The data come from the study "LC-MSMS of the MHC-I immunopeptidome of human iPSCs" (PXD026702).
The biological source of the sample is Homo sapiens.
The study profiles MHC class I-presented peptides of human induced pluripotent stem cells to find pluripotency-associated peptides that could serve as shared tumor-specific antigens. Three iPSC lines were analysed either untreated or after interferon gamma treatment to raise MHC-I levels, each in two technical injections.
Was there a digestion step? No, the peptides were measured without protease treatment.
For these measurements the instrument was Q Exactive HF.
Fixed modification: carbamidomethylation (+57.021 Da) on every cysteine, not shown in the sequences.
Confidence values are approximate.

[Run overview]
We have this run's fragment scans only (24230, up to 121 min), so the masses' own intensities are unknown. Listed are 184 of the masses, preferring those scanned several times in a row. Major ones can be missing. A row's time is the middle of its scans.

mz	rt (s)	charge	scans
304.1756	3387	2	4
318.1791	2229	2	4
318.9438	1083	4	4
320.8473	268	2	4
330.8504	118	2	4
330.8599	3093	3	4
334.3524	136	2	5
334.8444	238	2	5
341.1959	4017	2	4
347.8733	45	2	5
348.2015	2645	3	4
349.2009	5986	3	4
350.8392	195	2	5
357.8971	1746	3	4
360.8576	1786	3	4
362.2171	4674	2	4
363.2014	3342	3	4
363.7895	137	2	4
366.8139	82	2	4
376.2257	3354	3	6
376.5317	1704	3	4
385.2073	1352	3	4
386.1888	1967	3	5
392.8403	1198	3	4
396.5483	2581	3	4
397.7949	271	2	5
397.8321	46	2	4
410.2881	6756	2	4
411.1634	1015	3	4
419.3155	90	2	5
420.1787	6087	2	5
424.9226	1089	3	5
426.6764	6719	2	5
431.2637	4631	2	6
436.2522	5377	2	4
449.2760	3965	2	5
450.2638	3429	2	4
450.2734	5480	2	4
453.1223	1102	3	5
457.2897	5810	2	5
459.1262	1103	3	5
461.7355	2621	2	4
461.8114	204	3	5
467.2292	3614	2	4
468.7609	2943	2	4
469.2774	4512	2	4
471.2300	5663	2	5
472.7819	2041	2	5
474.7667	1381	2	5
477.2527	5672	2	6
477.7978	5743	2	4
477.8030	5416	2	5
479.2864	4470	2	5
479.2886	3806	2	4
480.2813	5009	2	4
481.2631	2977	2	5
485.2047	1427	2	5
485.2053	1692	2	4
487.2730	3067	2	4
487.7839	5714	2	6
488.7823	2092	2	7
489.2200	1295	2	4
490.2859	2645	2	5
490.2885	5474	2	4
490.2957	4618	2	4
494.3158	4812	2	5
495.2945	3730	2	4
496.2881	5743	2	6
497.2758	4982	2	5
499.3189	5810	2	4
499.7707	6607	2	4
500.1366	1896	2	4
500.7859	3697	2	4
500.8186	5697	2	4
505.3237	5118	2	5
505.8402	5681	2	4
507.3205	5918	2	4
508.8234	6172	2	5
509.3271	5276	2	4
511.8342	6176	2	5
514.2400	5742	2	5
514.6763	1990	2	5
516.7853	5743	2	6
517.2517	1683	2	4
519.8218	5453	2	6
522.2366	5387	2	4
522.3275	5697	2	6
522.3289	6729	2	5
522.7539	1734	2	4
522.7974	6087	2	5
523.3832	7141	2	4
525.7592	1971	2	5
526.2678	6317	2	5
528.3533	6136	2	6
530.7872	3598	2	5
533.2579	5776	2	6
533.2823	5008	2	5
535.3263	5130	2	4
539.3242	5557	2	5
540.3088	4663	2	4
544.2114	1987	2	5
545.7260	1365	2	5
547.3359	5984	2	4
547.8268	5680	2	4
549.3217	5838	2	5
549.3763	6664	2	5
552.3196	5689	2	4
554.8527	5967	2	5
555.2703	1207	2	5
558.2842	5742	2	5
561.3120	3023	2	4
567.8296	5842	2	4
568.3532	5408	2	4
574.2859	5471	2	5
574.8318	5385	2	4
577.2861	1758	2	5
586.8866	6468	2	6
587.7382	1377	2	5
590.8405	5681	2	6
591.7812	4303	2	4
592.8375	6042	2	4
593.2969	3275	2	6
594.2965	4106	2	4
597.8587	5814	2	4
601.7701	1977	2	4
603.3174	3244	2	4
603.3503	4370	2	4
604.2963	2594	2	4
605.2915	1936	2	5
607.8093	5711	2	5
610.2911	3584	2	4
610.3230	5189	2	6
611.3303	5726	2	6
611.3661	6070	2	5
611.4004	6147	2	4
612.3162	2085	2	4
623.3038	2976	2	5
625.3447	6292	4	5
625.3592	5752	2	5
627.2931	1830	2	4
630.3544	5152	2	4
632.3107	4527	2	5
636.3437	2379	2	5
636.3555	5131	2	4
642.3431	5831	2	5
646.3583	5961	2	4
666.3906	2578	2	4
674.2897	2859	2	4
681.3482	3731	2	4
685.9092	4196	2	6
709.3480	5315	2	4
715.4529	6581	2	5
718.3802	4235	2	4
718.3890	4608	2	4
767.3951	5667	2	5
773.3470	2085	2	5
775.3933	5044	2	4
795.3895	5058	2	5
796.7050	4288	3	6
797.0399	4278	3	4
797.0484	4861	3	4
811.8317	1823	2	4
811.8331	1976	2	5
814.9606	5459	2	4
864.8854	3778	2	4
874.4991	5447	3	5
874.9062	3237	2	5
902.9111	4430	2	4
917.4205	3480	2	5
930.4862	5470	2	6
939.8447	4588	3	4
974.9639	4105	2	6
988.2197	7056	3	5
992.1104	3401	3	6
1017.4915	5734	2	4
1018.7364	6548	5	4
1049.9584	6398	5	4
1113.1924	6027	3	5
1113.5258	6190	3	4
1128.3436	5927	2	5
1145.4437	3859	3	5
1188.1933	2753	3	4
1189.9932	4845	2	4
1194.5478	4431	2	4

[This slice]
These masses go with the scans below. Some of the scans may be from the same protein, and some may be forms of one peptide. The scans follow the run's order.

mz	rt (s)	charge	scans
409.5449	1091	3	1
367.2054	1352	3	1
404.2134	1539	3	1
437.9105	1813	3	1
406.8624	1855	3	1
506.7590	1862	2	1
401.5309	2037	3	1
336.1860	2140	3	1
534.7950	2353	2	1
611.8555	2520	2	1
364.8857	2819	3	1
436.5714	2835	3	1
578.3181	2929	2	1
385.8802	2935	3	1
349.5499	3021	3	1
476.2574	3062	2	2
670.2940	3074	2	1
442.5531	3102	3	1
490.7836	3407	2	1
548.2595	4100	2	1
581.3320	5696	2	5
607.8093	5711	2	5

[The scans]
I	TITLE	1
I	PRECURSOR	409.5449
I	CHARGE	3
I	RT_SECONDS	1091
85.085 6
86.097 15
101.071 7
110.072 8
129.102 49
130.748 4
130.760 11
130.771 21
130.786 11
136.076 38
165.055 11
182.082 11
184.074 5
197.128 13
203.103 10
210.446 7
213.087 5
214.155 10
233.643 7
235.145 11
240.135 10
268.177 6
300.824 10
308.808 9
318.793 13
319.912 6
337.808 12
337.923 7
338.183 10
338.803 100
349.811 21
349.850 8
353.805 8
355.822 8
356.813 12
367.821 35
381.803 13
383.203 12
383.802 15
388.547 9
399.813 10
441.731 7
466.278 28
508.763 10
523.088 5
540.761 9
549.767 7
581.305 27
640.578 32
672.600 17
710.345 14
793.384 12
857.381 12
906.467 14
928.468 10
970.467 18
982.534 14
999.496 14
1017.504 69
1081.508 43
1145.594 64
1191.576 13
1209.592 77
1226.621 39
Rank 1: KQIM(+15.99)EDKRY, probability 99%
Fragment annotation: 86.097 [imm(L/I)]; 101.071 [imm(Q)]; 136.076 [imm(Y)]; 182.082 [y1]; 233.643 [y3++]; 240.135 [b2-NH3]; 338.183 [y2]; 466.278 [y3]; 540.761 [y8-H2O++]; 549.767 [y8++]; 581.305 [y4]; 710.345 [y5]; 793.384 [y6-CH4SO]; 857.381 [y6]; 906.467 [y7-CH4SO]; 970.467 [y7]; 1081.508 [y8-NH3]; 1226.621 [p]

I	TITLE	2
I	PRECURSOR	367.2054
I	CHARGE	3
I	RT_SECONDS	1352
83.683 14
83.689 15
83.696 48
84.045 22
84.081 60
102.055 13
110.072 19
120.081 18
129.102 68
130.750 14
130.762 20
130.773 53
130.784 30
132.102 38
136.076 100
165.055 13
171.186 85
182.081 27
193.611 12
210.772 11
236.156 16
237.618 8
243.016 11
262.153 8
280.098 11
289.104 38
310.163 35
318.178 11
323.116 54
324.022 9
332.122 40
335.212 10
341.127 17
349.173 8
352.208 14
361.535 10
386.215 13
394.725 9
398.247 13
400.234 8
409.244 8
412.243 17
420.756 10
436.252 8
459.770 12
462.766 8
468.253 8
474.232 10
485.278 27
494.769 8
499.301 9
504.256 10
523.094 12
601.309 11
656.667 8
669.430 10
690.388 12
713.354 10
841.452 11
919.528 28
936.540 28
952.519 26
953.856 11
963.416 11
Rank 1: TQRLPGHKY, probability 99%
Fragment annotation: 84.045 [imm(Q-NH3)]; 84.081 [imm(K-NH3)]; 110.072 [imm(H)]; 136.076 [imm(Y)]; 182.081 [y1]; 193.611 [b3++]; 361.535 [p-NH3+++]; 386.215 [b3]; 459.770 [b8++]; 499.301 [b4]; 504.256 [y4]; 601.309 [y5]

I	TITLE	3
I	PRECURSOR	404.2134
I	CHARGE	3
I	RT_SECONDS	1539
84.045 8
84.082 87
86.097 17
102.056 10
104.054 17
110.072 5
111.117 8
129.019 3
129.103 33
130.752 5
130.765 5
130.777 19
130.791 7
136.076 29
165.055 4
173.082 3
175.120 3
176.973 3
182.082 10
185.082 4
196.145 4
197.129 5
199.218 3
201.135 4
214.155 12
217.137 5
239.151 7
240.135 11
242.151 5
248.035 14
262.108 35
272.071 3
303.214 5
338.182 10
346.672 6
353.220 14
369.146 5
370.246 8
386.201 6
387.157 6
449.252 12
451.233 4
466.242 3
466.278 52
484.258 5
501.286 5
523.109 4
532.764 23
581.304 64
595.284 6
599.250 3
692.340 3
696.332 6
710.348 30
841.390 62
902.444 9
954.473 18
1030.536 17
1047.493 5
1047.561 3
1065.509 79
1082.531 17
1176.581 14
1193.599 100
Compared with scan 1, the neutral mass is about 15.99 Da lighter. The peaks in common include scan 1's y1, y2, y3, y4 and y5. Moved by the same mass: scan 1's y6 to 841.390, y7 to 954.473.
Rank 1: KQIMEDKRY, probability 99%
Fragment annotation: 84.045 [imm(E-H2O)]; 84.082 [imm(K-NH3)]; 86.097 [imm(L/I)]; 102.056 [imm(E)]; 104.054 [imm(M)]; 136.076 [imm(Y)]; 182.082 [y1]; 214.155 [int QI-CO]; 239.151 [b2-H2O]; 240.135 [b2-NH3]; 242.151 [int QI]; 338.182 [y2]; 346.672 [y5-H2O++]; 353.220 [b3-NH3]; 370.246 [b3]; 449.252 [y3-NH3]; 466.278 [y3]; 484.258 [b4-NH3]; 501.286 [b4]; 532.764 [y8-H2O++]; 581.304 [y4]; 692.340 [y5-H2O]; 710.348 [y5]; 841.390 [y6]; 954.473 [y7]; 1065.509 [y8-NH3]; 1082.531 [y8]

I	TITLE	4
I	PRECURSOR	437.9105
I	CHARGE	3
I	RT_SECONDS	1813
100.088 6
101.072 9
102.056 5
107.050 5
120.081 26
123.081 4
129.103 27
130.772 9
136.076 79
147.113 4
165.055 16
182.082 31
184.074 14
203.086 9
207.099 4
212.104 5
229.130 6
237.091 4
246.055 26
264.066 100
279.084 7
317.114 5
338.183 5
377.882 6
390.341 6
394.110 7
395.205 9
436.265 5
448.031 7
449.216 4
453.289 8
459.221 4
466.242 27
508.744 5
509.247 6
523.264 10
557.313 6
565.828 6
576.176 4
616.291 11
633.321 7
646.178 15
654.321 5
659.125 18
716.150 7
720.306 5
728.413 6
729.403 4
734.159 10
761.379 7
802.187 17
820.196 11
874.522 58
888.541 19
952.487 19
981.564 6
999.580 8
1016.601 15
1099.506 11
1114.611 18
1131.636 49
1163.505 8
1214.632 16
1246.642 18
Rank 1: RKVKFTQQNY, probability 90%
Fragment annotation: 101.072 [imm(Q)]; 120.081 [imm(F)]; 136.076 [imm(Y)]; 182.082 [y1]; 436.265 [b7-NH3++]; 557.313 [b9-NH3++]; 565.828 [b9++]; 888.541 [b7]; 999.580 [b8-NH3]; 1016.601 [b8]

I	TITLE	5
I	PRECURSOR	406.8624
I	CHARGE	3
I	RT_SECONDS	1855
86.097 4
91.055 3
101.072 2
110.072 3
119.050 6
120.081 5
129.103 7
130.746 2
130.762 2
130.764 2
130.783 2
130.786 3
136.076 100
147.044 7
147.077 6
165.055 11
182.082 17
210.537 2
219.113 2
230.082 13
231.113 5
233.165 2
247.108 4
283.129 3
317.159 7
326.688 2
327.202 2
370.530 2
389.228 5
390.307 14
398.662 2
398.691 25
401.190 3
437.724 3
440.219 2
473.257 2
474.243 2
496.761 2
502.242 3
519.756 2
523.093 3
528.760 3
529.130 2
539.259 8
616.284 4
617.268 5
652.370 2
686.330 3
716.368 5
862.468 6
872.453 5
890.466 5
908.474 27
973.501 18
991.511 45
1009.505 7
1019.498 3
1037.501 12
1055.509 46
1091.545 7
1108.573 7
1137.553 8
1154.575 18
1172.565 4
Rank 1: YM(+15.99)FRHKGTY, probability 99%
Fragment annotation: 110.072 [imm(H)]; 120.081 [imm(F)]; 136.076 [imm(Y)]; 182.082 [y1]; 247.108 [b2-CH4SO]; 283.129 [y2]; 401.190 [p-NH3+++]; 440.219 [b6++]; 872.453 [b7-CH4SO]; 890.466 [y7-H2O]; 908.474 [y7]; 973.501 [b8-CH4SO]; 991.511 [y8-CH4SO]; 1009.505 [a8]; 1019.498 [b8-H2O]; 1037.501 [b8]; 1055.509 [y8]

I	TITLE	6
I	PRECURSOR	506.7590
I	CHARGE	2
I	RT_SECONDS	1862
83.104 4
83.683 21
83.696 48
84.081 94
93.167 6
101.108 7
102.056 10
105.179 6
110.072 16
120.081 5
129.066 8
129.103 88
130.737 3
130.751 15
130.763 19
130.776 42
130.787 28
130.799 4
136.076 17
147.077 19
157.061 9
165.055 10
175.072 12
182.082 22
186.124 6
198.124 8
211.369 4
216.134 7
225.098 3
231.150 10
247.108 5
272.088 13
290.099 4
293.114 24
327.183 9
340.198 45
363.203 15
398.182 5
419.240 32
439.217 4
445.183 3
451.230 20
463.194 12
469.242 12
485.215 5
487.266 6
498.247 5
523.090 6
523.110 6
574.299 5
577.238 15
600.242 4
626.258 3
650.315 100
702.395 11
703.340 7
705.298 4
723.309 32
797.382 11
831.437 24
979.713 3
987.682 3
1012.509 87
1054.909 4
Rank 1: KSFPGGKEY, probability 99%
Fragment annotation: 84.081 [imm(K-NH3)]; 101.108 [a1]; 102.056 [imm(E)]; 120.081 [imm(F)]; 136.076 [imm(Y)]; 182.082 [y1]; 198.124 [b2-H2O]; 216.134 [b2]; 293.114 [y2-H2O]; 340.198 [int PGGK]; 363.203 [b3]; 439.217 [y3]; 469.242 [int PGGKE]; 498.247 [p-NH3++]; 574.299 [b6]; 650.315 [y6]; 702.395 [b7]; 797.382 [y7]; 831.437 [b8]; 1012.509 [p]

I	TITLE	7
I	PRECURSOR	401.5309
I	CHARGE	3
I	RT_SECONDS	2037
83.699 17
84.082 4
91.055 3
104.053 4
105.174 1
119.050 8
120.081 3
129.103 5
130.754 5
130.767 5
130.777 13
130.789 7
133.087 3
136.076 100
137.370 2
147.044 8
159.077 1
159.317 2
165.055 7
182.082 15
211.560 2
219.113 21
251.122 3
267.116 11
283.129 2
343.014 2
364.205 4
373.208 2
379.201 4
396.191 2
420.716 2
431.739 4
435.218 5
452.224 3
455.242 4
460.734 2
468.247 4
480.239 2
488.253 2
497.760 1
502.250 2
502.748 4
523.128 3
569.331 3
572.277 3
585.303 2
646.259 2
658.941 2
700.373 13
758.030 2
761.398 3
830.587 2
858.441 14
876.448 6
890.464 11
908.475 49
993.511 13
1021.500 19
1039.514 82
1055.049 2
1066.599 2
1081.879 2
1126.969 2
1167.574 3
Relative to scan 5, this peptide measures about 15.99 Da lighter. Shared peaks include that scan's y1, y2 and y7. Moved by the same mass: scan 5's b8 to 1021.500, y8 to 1039.514.
Rank 1: YMFRHKGTY, probability 99%
Fragment annotation: 84.082 [imm(K-NH3)]; 104.053 [imm(M)]; 120.081 [imm(F)]; 136.076 [imm(Y)]; 159.077 [int GT]; 182.082 [y1]; 267.116 [a2]; 283.129 [y2]; 435.218 [int MFR]; 452.224 [b7-NH3++]; 460.734 [b7++]; 468.247 [y4]; 502.250 [b8-H2O++]; 502.748 [b8-NH3++]; 569.331 [int FRHK]; 572.277 [int MFRH]; 761.398 [y6]; 890.464 [y7-H2O]; 908.475 [y7]; 993.511 [a8]; 1021.500 [b8]; 1039.514 [y8]

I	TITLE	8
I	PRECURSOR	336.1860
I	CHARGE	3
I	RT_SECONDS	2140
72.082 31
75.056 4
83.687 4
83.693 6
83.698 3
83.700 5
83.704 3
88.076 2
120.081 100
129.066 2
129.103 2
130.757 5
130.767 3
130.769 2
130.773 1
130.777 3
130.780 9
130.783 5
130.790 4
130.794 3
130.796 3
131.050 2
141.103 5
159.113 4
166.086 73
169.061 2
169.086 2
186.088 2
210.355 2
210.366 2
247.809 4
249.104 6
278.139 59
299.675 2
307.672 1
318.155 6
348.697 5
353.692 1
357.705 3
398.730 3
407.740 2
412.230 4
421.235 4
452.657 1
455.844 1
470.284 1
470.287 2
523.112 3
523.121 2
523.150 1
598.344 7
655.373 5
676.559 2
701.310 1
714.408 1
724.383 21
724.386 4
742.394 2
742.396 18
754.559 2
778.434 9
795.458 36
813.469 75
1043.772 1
Rank 1: GQRKGAGSVF, probability 99%
Fragment annotation: 72.082 [imm(V)]; 120.081 [imm(F)]; 129.066 [int GA]; 166.086 [y1]; 169.061 [b2-NH3]; 186.088 [b2]; 299.675 [b6++]; 412.230 [b9-H2O++]; 421.235 [b9++]; 470.284 [b4]; 598.344 [b6]; 724.386 [b8-H2O]; 742.396 [b8]

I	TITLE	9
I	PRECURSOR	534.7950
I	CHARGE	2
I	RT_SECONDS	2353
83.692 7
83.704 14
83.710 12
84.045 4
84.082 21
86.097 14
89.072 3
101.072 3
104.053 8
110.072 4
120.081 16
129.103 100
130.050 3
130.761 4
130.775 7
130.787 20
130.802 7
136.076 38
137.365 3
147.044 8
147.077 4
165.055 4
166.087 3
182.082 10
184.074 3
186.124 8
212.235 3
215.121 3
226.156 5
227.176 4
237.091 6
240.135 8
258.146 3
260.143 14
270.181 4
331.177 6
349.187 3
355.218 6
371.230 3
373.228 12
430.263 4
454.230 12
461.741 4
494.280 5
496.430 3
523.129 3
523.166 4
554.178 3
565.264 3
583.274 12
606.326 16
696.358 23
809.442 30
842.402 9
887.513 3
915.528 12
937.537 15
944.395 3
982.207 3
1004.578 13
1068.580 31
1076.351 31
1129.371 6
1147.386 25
Rank 1: MKIIEKSGY, probability 90%
Fragment annotation: 84.045 [imm(E-H2O)]; 84.082 [imm(K-NH3)]; 86.097 [imm(L/I)]; 104.053 [imm(M)]; 136.076 [imm(Y)]; 182.082 [y1]; 260.143 [b2]; 355.218 [b3-H2O]; 371.230 [int IEK]; 373.228 [b3]; 454.230 [y4]; 565.264 [y5-H2O]; 583.274 [y5]; 696.358 [y6]; 809.442 [y7]; 887.513 [b8]; 937.537 [y8]; 1068.580 [p]

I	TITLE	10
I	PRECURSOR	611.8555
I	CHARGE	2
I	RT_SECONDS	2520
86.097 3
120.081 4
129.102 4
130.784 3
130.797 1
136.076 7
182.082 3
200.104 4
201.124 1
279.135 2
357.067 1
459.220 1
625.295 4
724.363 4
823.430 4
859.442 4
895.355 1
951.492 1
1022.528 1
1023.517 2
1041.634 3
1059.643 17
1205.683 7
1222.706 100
Rank 1: YKRNPILRY, probability 90%
Fragment annotation: 86.097 [imm(L/I)]; 136.076 [imm(Y)]; 182.082 [y1]; 1041.634 [b8]; 1059.643 [y8]; 1222.706 [p]

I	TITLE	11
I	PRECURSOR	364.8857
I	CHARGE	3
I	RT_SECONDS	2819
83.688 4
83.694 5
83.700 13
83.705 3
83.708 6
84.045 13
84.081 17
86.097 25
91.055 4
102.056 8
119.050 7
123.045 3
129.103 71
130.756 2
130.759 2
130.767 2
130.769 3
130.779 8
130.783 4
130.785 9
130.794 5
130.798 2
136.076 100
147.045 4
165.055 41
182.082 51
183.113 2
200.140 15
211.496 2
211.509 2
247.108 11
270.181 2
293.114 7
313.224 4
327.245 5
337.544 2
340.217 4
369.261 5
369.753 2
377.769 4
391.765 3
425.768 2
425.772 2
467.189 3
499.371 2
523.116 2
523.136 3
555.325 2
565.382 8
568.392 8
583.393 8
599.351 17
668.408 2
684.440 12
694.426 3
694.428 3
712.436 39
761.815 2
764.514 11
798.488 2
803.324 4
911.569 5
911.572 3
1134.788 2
Rank 1: AKIVRLTEY, probability 99%
Fragment annotation: 84.045 [imm(E-H2O)]; 84.081 [imm(K-NH3)]; 86.097 [imm(L/I)]; 102.056 [imm(E)]; 136.076 [imm(Y)]; 182.082 [y1]; 183.113 [b2-NH3]; 200.140 [b2]; 293.114 [y2-H2O]; 313.224 [b3]; 369.261 [int IVR]; 391.765 [b7++]; 568.392 [b5]; 764.514 [b7-H2O]; 911.569 [b8]

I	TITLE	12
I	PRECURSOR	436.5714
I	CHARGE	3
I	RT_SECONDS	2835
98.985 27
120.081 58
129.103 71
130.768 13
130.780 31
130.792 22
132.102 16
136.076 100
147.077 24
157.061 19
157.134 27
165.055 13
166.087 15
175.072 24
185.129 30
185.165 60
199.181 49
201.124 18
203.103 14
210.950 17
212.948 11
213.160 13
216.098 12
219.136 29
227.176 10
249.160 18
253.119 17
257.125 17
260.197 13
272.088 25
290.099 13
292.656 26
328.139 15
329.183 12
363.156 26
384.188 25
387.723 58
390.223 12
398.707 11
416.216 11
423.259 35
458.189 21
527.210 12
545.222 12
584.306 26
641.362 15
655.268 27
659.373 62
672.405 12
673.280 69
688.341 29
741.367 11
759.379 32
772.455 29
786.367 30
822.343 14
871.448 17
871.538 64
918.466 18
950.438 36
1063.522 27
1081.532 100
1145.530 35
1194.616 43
Rank 1: ILYDKDHYKL, probability 99%
Fragment annotation: 132.102 [y1]; 136.076 [imm(Y)]; 199.181 [a2]; 227.176 [b2]; 260.197 [y2]; 423.259 [y3]; 918.466 [y7]; 1063.522 [y8-H2O]; 1081.532 [y8]; 1194.616 [y9]

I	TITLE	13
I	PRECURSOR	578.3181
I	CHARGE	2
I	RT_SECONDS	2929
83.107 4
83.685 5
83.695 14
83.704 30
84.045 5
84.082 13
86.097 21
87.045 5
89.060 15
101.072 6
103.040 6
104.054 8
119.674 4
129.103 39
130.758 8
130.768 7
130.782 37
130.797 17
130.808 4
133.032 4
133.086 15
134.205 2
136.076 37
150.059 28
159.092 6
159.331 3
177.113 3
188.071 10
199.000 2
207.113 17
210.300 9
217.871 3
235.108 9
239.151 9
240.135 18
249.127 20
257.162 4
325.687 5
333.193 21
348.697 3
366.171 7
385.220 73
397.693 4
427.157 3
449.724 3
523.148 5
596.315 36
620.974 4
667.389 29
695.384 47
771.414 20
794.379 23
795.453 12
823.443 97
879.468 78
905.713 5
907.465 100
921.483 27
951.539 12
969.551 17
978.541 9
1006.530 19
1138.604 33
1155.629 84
Rank 1: RLDPNVQKW, probability 99%
Fragment annotation: 84.045 [imm(Q-NH3)]; 84.082 [imm(K-NH3)]; 86.097 [imm(L/I)]; 101.072 [imm(Q)]; 159.092 [imm(W)]; 333.193 [y2]; 385.220 [b3]; 596.315 [b5]; 667.389 [a6]; 695.384 [b6]; 771.414 [y6]; 795.453 [a7]; 823.443 [b7]; 951.539 [b8]; 1155.629 [p]

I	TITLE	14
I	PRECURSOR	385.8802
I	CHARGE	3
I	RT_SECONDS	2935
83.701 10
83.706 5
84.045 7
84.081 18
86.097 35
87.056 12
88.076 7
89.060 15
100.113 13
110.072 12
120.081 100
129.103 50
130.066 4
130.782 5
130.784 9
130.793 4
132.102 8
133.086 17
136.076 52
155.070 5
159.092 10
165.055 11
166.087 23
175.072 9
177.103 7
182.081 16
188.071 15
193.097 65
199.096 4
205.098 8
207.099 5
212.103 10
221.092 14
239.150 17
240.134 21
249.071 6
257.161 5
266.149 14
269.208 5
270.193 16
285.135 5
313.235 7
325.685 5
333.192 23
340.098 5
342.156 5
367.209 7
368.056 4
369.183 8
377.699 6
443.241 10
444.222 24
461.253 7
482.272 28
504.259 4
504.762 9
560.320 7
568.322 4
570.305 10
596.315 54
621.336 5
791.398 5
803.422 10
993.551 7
Rank 1: RLDPNVQKW, probability 99%
Fragment annotation: 84.045 [imm(Q-NH3)]; 84.081 [imm(K-NH3)]; 86.097 [imm(L/I)]; 87.056 [imm(N)]; 159.092 [imm(W)]; 205.098 [y1]; 270.193 [b2]; 333.192 [y2]; 367.209 [b3-H2O]; 377.699 [y6-NH3++]; 443.241 [y3-H2O]; 444.222 [y3-NH3]; 461.253 [y3]; 482.272 [b4]; 560.320 [y4]; 568.322 [a5]; 596.315 [b5]

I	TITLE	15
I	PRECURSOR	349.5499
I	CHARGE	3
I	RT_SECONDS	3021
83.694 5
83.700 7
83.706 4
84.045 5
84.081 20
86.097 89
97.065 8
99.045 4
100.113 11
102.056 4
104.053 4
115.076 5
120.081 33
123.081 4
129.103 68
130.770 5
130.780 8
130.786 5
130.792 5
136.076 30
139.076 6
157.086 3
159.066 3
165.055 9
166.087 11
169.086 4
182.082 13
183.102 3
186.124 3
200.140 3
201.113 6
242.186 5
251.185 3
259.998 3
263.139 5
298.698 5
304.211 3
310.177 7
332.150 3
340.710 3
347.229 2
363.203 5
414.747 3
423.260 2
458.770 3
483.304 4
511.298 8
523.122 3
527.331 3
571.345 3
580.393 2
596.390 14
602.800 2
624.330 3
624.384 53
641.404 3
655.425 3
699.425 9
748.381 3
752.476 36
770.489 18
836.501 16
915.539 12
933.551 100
Rank 1: LPSRGILKY, probability 99%
Fragment annotation: 84.081 [imm(K-NH3)]; 86.097 [imm(L/I)]; 136.076 [imm(Y)]; 182.082 [y1]; 242.186 [int LK]; 310.177 [y2]; 423.260 [y3]; 458.770 [y8-NH3++]; 483.304 [a5]; 511.298 [b5]; 596.390 [a6]; 624.384 [b6]; 836.501 [y7]; 915.539 [y8-H2O]; 933.551 [y8]

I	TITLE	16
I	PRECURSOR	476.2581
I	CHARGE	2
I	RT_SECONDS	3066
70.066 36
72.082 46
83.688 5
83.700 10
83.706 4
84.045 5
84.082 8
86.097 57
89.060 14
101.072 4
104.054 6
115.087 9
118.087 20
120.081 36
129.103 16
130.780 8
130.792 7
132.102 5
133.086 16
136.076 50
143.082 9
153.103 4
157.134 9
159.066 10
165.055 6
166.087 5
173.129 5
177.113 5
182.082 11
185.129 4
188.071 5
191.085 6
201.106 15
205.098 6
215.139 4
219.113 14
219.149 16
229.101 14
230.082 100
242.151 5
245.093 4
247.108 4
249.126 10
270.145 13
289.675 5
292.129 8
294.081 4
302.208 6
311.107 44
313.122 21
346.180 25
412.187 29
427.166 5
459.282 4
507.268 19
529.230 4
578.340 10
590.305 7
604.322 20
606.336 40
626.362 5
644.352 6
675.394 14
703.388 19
Rank 1: AIQHGVPMV, probability 95%
Fragment annotation: 70.066 [imm(P)]; 72.082 [imm(V)]; 84.045 [imm(Q-NH3)]; 86.097 [imm(L/I)]; 101.072 [imm(Q)]; 104.054 [imm(M)]; 118.087 [y1]; 157.134 [a2]; 185.129 [b2]; 249.126 [y2]; 346.180 [y3]; 507.268 [b5]; 578.340 [a6]; 606.336 [b6]; 675.394 [a7]; 703.388 [b7]

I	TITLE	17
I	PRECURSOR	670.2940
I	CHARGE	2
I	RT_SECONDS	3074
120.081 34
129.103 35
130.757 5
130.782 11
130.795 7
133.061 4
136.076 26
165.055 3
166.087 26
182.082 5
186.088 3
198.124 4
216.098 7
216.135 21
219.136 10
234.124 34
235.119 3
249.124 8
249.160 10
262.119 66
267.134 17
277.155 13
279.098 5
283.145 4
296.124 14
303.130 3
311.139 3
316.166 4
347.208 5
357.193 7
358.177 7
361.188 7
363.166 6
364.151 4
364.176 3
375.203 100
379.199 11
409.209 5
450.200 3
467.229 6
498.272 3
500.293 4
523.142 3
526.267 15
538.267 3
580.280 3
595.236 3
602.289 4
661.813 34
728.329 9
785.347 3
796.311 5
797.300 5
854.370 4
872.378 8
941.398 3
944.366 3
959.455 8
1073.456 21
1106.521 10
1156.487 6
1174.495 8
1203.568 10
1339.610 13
Rank 1: SKYFSDGSSNTF, probability 99%
Fragment annotation: 120.081 [imm(F)]; 136.076 [imm(Y)]; 166.087 [y1]; 198.124 [b2-H2O]; 216.135 [b2]; 249.124 [y2-H2O]; 267.134 [y2]; 303.130 [int SNT]; 361.188 [b3-H2O]; 363.166 [y3-H2O]; 364.151 [y3-NH3]; 379.199 [b3]; 450.200 [y4-H2O]; 498.272 [a4]; 526.267 [b4]; 595.236 [y6-NH3]; 728.329 [b6]; 785.347 [b7]; 796.311 [y8-H2O]; 797.300 [y8-NH3]; 854.370 [b8-H2O]; 872.378 [b8]; 941.398 [b9-H2O]; 944.366 [y9-NH3]; 1073.456 [b10]; 1156.487 [b11-H2O]; 1174.495 [b11]

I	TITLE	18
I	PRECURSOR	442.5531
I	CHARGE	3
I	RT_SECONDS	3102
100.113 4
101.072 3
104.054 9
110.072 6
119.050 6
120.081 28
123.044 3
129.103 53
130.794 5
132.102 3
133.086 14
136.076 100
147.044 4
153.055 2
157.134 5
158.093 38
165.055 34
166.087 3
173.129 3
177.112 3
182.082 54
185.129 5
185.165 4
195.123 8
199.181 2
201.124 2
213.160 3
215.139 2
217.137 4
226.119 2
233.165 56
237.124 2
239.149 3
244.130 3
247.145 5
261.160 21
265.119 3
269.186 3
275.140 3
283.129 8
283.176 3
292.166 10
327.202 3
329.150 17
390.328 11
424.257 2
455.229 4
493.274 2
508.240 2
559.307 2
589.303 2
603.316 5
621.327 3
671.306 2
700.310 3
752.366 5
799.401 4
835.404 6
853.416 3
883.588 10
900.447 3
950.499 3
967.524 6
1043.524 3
Rank 1: YKYTDKIMTY, probability 99%
Fragment annotation: 104.054 [imm(M)]; 136.076 [imm(Y)]; 182.082 [y1]; 265.119 [y2-H2O]; 275.140 [b2-NH3]; 283.129 [y2]; 292.166 [b2]; 455.229 [b3]; 508.240 [int KYTD]; 671.306 [b5]; 752.366 [y6-H2O]; 799.401 [b6]; 853.416 [y7-H2O]; 1043.524 [b8]

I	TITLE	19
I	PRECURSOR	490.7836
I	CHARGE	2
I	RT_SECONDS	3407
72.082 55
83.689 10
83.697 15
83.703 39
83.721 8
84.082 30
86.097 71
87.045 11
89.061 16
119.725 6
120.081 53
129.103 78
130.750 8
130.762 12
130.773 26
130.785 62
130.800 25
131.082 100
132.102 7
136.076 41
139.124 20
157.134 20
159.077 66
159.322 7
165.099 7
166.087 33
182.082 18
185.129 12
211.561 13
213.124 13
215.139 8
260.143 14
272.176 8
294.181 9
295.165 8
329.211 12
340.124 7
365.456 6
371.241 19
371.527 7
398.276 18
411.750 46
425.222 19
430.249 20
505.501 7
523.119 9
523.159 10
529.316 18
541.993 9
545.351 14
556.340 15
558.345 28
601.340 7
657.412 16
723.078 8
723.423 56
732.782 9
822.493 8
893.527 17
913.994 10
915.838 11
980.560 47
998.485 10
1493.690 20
Rank 1: SAVGKIMKF, probability 99%
Fragment annotation: 72.082 [imm(V)]; 84.082 [imm(K-NH3)]; 86.097 [imm(L/I)]; 120.081 [imm(F)]; 131.082 [a2]; 159.077 [b2]; 166.087 [y1]; 294.181 [y2]; 398.276 [int VGKI]; 411.750 [y7++]; 425.222 [y3]; 430.249 [int GKIM]; 723.423 [y6]; 822.493 [y7]; 893.527 [y8]; 980.560 [p]

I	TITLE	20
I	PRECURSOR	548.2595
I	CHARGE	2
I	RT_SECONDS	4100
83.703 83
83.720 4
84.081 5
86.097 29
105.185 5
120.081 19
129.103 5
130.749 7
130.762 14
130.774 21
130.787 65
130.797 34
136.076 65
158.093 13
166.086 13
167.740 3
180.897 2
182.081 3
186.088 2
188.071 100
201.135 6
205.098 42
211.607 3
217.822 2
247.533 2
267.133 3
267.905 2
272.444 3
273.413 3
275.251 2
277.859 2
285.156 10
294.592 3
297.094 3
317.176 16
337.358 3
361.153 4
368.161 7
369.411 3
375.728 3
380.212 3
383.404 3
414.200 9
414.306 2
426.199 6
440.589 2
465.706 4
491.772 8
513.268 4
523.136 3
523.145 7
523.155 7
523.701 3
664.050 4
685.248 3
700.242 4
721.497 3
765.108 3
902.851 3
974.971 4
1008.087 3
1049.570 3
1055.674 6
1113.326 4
Rank 1: NAVEVNTYW, probability 99%
Fragment annotation: 136.076 [imm(Y)]; 158.093 [a2]; 186.088 [b2]; 205.098 [y1]; 285.156 [b3]; 368.161 [y2]; 414.200 [b4]; 513.268 [b5]

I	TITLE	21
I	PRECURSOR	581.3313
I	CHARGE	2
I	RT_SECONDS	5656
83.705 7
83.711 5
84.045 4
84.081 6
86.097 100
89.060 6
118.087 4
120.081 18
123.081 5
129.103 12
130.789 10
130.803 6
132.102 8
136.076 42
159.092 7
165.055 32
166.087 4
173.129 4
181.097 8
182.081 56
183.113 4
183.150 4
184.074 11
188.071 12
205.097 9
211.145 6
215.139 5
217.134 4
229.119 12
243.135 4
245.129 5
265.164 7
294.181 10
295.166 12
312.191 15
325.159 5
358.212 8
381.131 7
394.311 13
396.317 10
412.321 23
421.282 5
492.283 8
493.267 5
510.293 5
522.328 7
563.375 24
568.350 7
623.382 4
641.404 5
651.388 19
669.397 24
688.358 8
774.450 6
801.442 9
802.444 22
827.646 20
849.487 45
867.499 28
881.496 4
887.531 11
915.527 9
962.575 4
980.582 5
Rank 1: FPLPLTPTLY, probability 99%
Fragment annotation: 86.097 [imm(L/I)]; 120.081 [imm(F)]; 136.076 [imm(Y)]; 182.081 [y1]; 183.150 [int PL-CO]; 211.145 [int PL]; 215.139 [int LT]; 217.134 [a2]; 245.129 [b2]; 294.181 [int PLT-H2O]; 295.166 [y2]; 312.191 [int PLT]; 358.212 [b3]; 421.282 [int PLPL]; 493.267 [y4]; 510.293 [int PLTPT]; 522.328 [int PLPLT]; 568.350 [b5]; 623.382 [int PLTPTL]; 641.404 [a6]; 651.388 [b6-H2O]; 669.397 [b6]; 849.487 [b8-H2O]; 867.499 [b8]; 962.575 [b9-H2O]; 980.582 [b9]

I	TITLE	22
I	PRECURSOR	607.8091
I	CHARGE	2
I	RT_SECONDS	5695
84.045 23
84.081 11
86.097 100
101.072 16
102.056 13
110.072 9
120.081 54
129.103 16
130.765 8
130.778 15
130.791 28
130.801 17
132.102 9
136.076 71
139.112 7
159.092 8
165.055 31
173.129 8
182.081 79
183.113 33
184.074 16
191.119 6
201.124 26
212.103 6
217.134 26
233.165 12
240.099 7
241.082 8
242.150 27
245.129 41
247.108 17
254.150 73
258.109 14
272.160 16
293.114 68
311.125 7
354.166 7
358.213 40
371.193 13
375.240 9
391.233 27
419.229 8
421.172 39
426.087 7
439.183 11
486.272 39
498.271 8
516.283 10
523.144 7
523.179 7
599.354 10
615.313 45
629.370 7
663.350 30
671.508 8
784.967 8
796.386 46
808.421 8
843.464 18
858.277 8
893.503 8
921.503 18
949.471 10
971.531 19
Rank 1: LSAFPFLQEY, probability 99%
Fragment annotation: 84.045 [imm(E-H2O)]; 86.097 [imm(L/I)]; 101.072 [imm(Q)]; 102.056 [imm(E)]; 120.081 [imm(F)]; 136.076 [imm(Y)]; 173.129 [a2]; 182.081 [y1]; 183.113 [b2-H2O]; 201.124 [b2]; 217.134 [int FP-CO]; 240.099 [int QE-H2O]; 242.150 [int LQ]; 245.129 [int FP]; 254.150 [b3-H2O]; 258.109 [int QE]; 272.160 [b3]; 293.114 [y2-H2O]; 311.125 [y2]; 358.213 [int PFL]; 371.193 [int LQE]; 391.233 [a4]; 419.229 [b4]; 421.172 [y3-H2O]; 439.183 [y3]; 486.272 [int PFLQ]; 498.271 [b5-H2O]; 516.283 [b5]; 615.313 [int PFLQE]; 663.350 [b6]; 796.386 [y6]

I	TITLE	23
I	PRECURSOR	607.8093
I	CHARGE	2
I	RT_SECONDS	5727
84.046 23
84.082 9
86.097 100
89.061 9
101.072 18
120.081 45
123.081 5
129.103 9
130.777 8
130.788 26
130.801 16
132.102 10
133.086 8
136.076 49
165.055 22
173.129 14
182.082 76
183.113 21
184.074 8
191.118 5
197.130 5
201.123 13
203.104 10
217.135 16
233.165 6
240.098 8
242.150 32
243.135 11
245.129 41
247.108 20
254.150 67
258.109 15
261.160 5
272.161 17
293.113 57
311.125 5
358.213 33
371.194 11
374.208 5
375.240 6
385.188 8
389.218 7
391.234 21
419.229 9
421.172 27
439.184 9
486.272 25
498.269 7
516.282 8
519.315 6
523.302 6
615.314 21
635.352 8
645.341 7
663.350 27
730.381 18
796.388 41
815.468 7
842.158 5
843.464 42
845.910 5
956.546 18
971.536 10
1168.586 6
Same precursor as scan 22. The peaks in common include that scan's b3, b4, b5, b6, y1, y2, y3 and y6.
Rank 1: LSAFPFLQEY, probability 99%
Fragment annotation: 84.046 [imm(E-H2O)]; 86.097 [imm(L/I)]; 101.072 [imm(Q)]; 120.081 [imm(F)]; 136.076 [imm(Y)]; 173.129 [a2]; 182.082 [y1]; 183.113 [b2-H2O]; 201.123 [b2]; 217.135 [int FP-CO]; 233.165 [int FL-CO]; 240.098 [int QE-H2O]; 242.150 [int LQ]; 245.129 [int FP]; 254.150 [b3-H2O]; 258.109 [int QE]; 261.160 [int FL]; 272.161 [b3]; 293.113 [y2-H2O]; 311.125 [y2]; 358.213 [int PFL]; 371.194 [int LQE]; 389.218 [int FLQ]; 391.234 [a4]; 419.229 [b4]; 421.172 [y3-H2O]; 439.184 [y3]; 486.272 [int PFLQ]; 498.269 [b5-H2O]; 516.282 [b5]; 615.314 [int PFLQE]; 635.352 [a6]; 645.341 [b6-H2O]; 663.350 [b6]; 796.388 [y6]

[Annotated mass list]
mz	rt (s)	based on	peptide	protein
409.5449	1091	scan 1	KQIM(+15.99)EDKRY	UGT3A2
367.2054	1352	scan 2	TQRLPGHKY	BTBD3
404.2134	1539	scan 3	KQIMEDKRY	UGT3A2
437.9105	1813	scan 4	RKVKFTQQNY	GTPBP4
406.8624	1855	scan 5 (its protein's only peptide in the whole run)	YM(+15.99)FRHKGTY	CNTNAP2 (rests on one peptide)
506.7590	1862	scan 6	KSFPGGKEY	AP1M2 (or a close relative)
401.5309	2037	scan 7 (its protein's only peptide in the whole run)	YMFRHKGTY	CNTNAP2 (rests on one peptide)
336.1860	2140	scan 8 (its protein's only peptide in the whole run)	GQRKGAGSVF	RPL8 (rests on one peptide)
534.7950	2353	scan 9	MKIIEKSGY	AP1M2
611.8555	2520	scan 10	YKRNPILRY	MYO10
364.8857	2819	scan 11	AKIVRLTEY	MDN1
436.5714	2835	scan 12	ILYDKDHYKL	GTPBP4
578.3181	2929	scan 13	RLDPNVQKW	CDC73
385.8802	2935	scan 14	RLDPNVQKW	CDC73
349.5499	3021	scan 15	LPSRGILKY	MYO10
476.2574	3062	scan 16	AIQHGVPMV	UGT3A2
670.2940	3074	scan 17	SKYFSDGSSNTF	BTBD3
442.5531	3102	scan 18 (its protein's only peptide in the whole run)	YKYTDKIMTY	NT5C2 (rests on one peptide)
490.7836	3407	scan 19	SAVGKIMKF	IPO5
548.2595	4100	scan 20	NAVEVNTYW	MDN1
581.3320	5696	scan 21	FPLPLTPTLY	ALG13
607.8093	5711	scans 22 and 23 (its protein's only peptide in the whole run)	LSAFPFLQEY	GSTA4 (rests on one peptide)

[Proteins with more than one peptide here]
- Scans 1, 3 and 16: 2 peptides of UDP-glucuronosyltransferase 3A2 (UGT3A2, Q3SY77). These scans cover residues 378-386 and 425-433 of its 523 residues.
- Scans 2 and 17: 2 peptides of BTB/POZ domain-containing protein 3 (BTBD3, Q9Y2F9). These scans cover residues 132-140 and 440-451 of its 522 residues.
- Scans 4 and 12: 2 peptides of GTP-binding protein 4 (GTPBP4, Q9BZE4). These scans cover residues 49-58 and 85-94 of its 634 residues.
- Scans 6 and 9: 2 peptides of AP-1 complex subunit mu-2 (AP1M2, Q9Y6Q5). These scans cover residues 346-354 and 395-403 of its 423 residues. 1 of the peptides could also come from a close relative.
- Scans 10 and 15: 2 peptides of Unconventional myosin-X (MYO10, Q9HD67). These scans cover residues 1527-1535 and 1640-1648 of its 2058 residues.
- Scans 11 and 20: 2 peptides of Midasin (MDN1, Q9NU22). These scans cover residues 1673-1681 and 2501-2509 of its 5596 residues.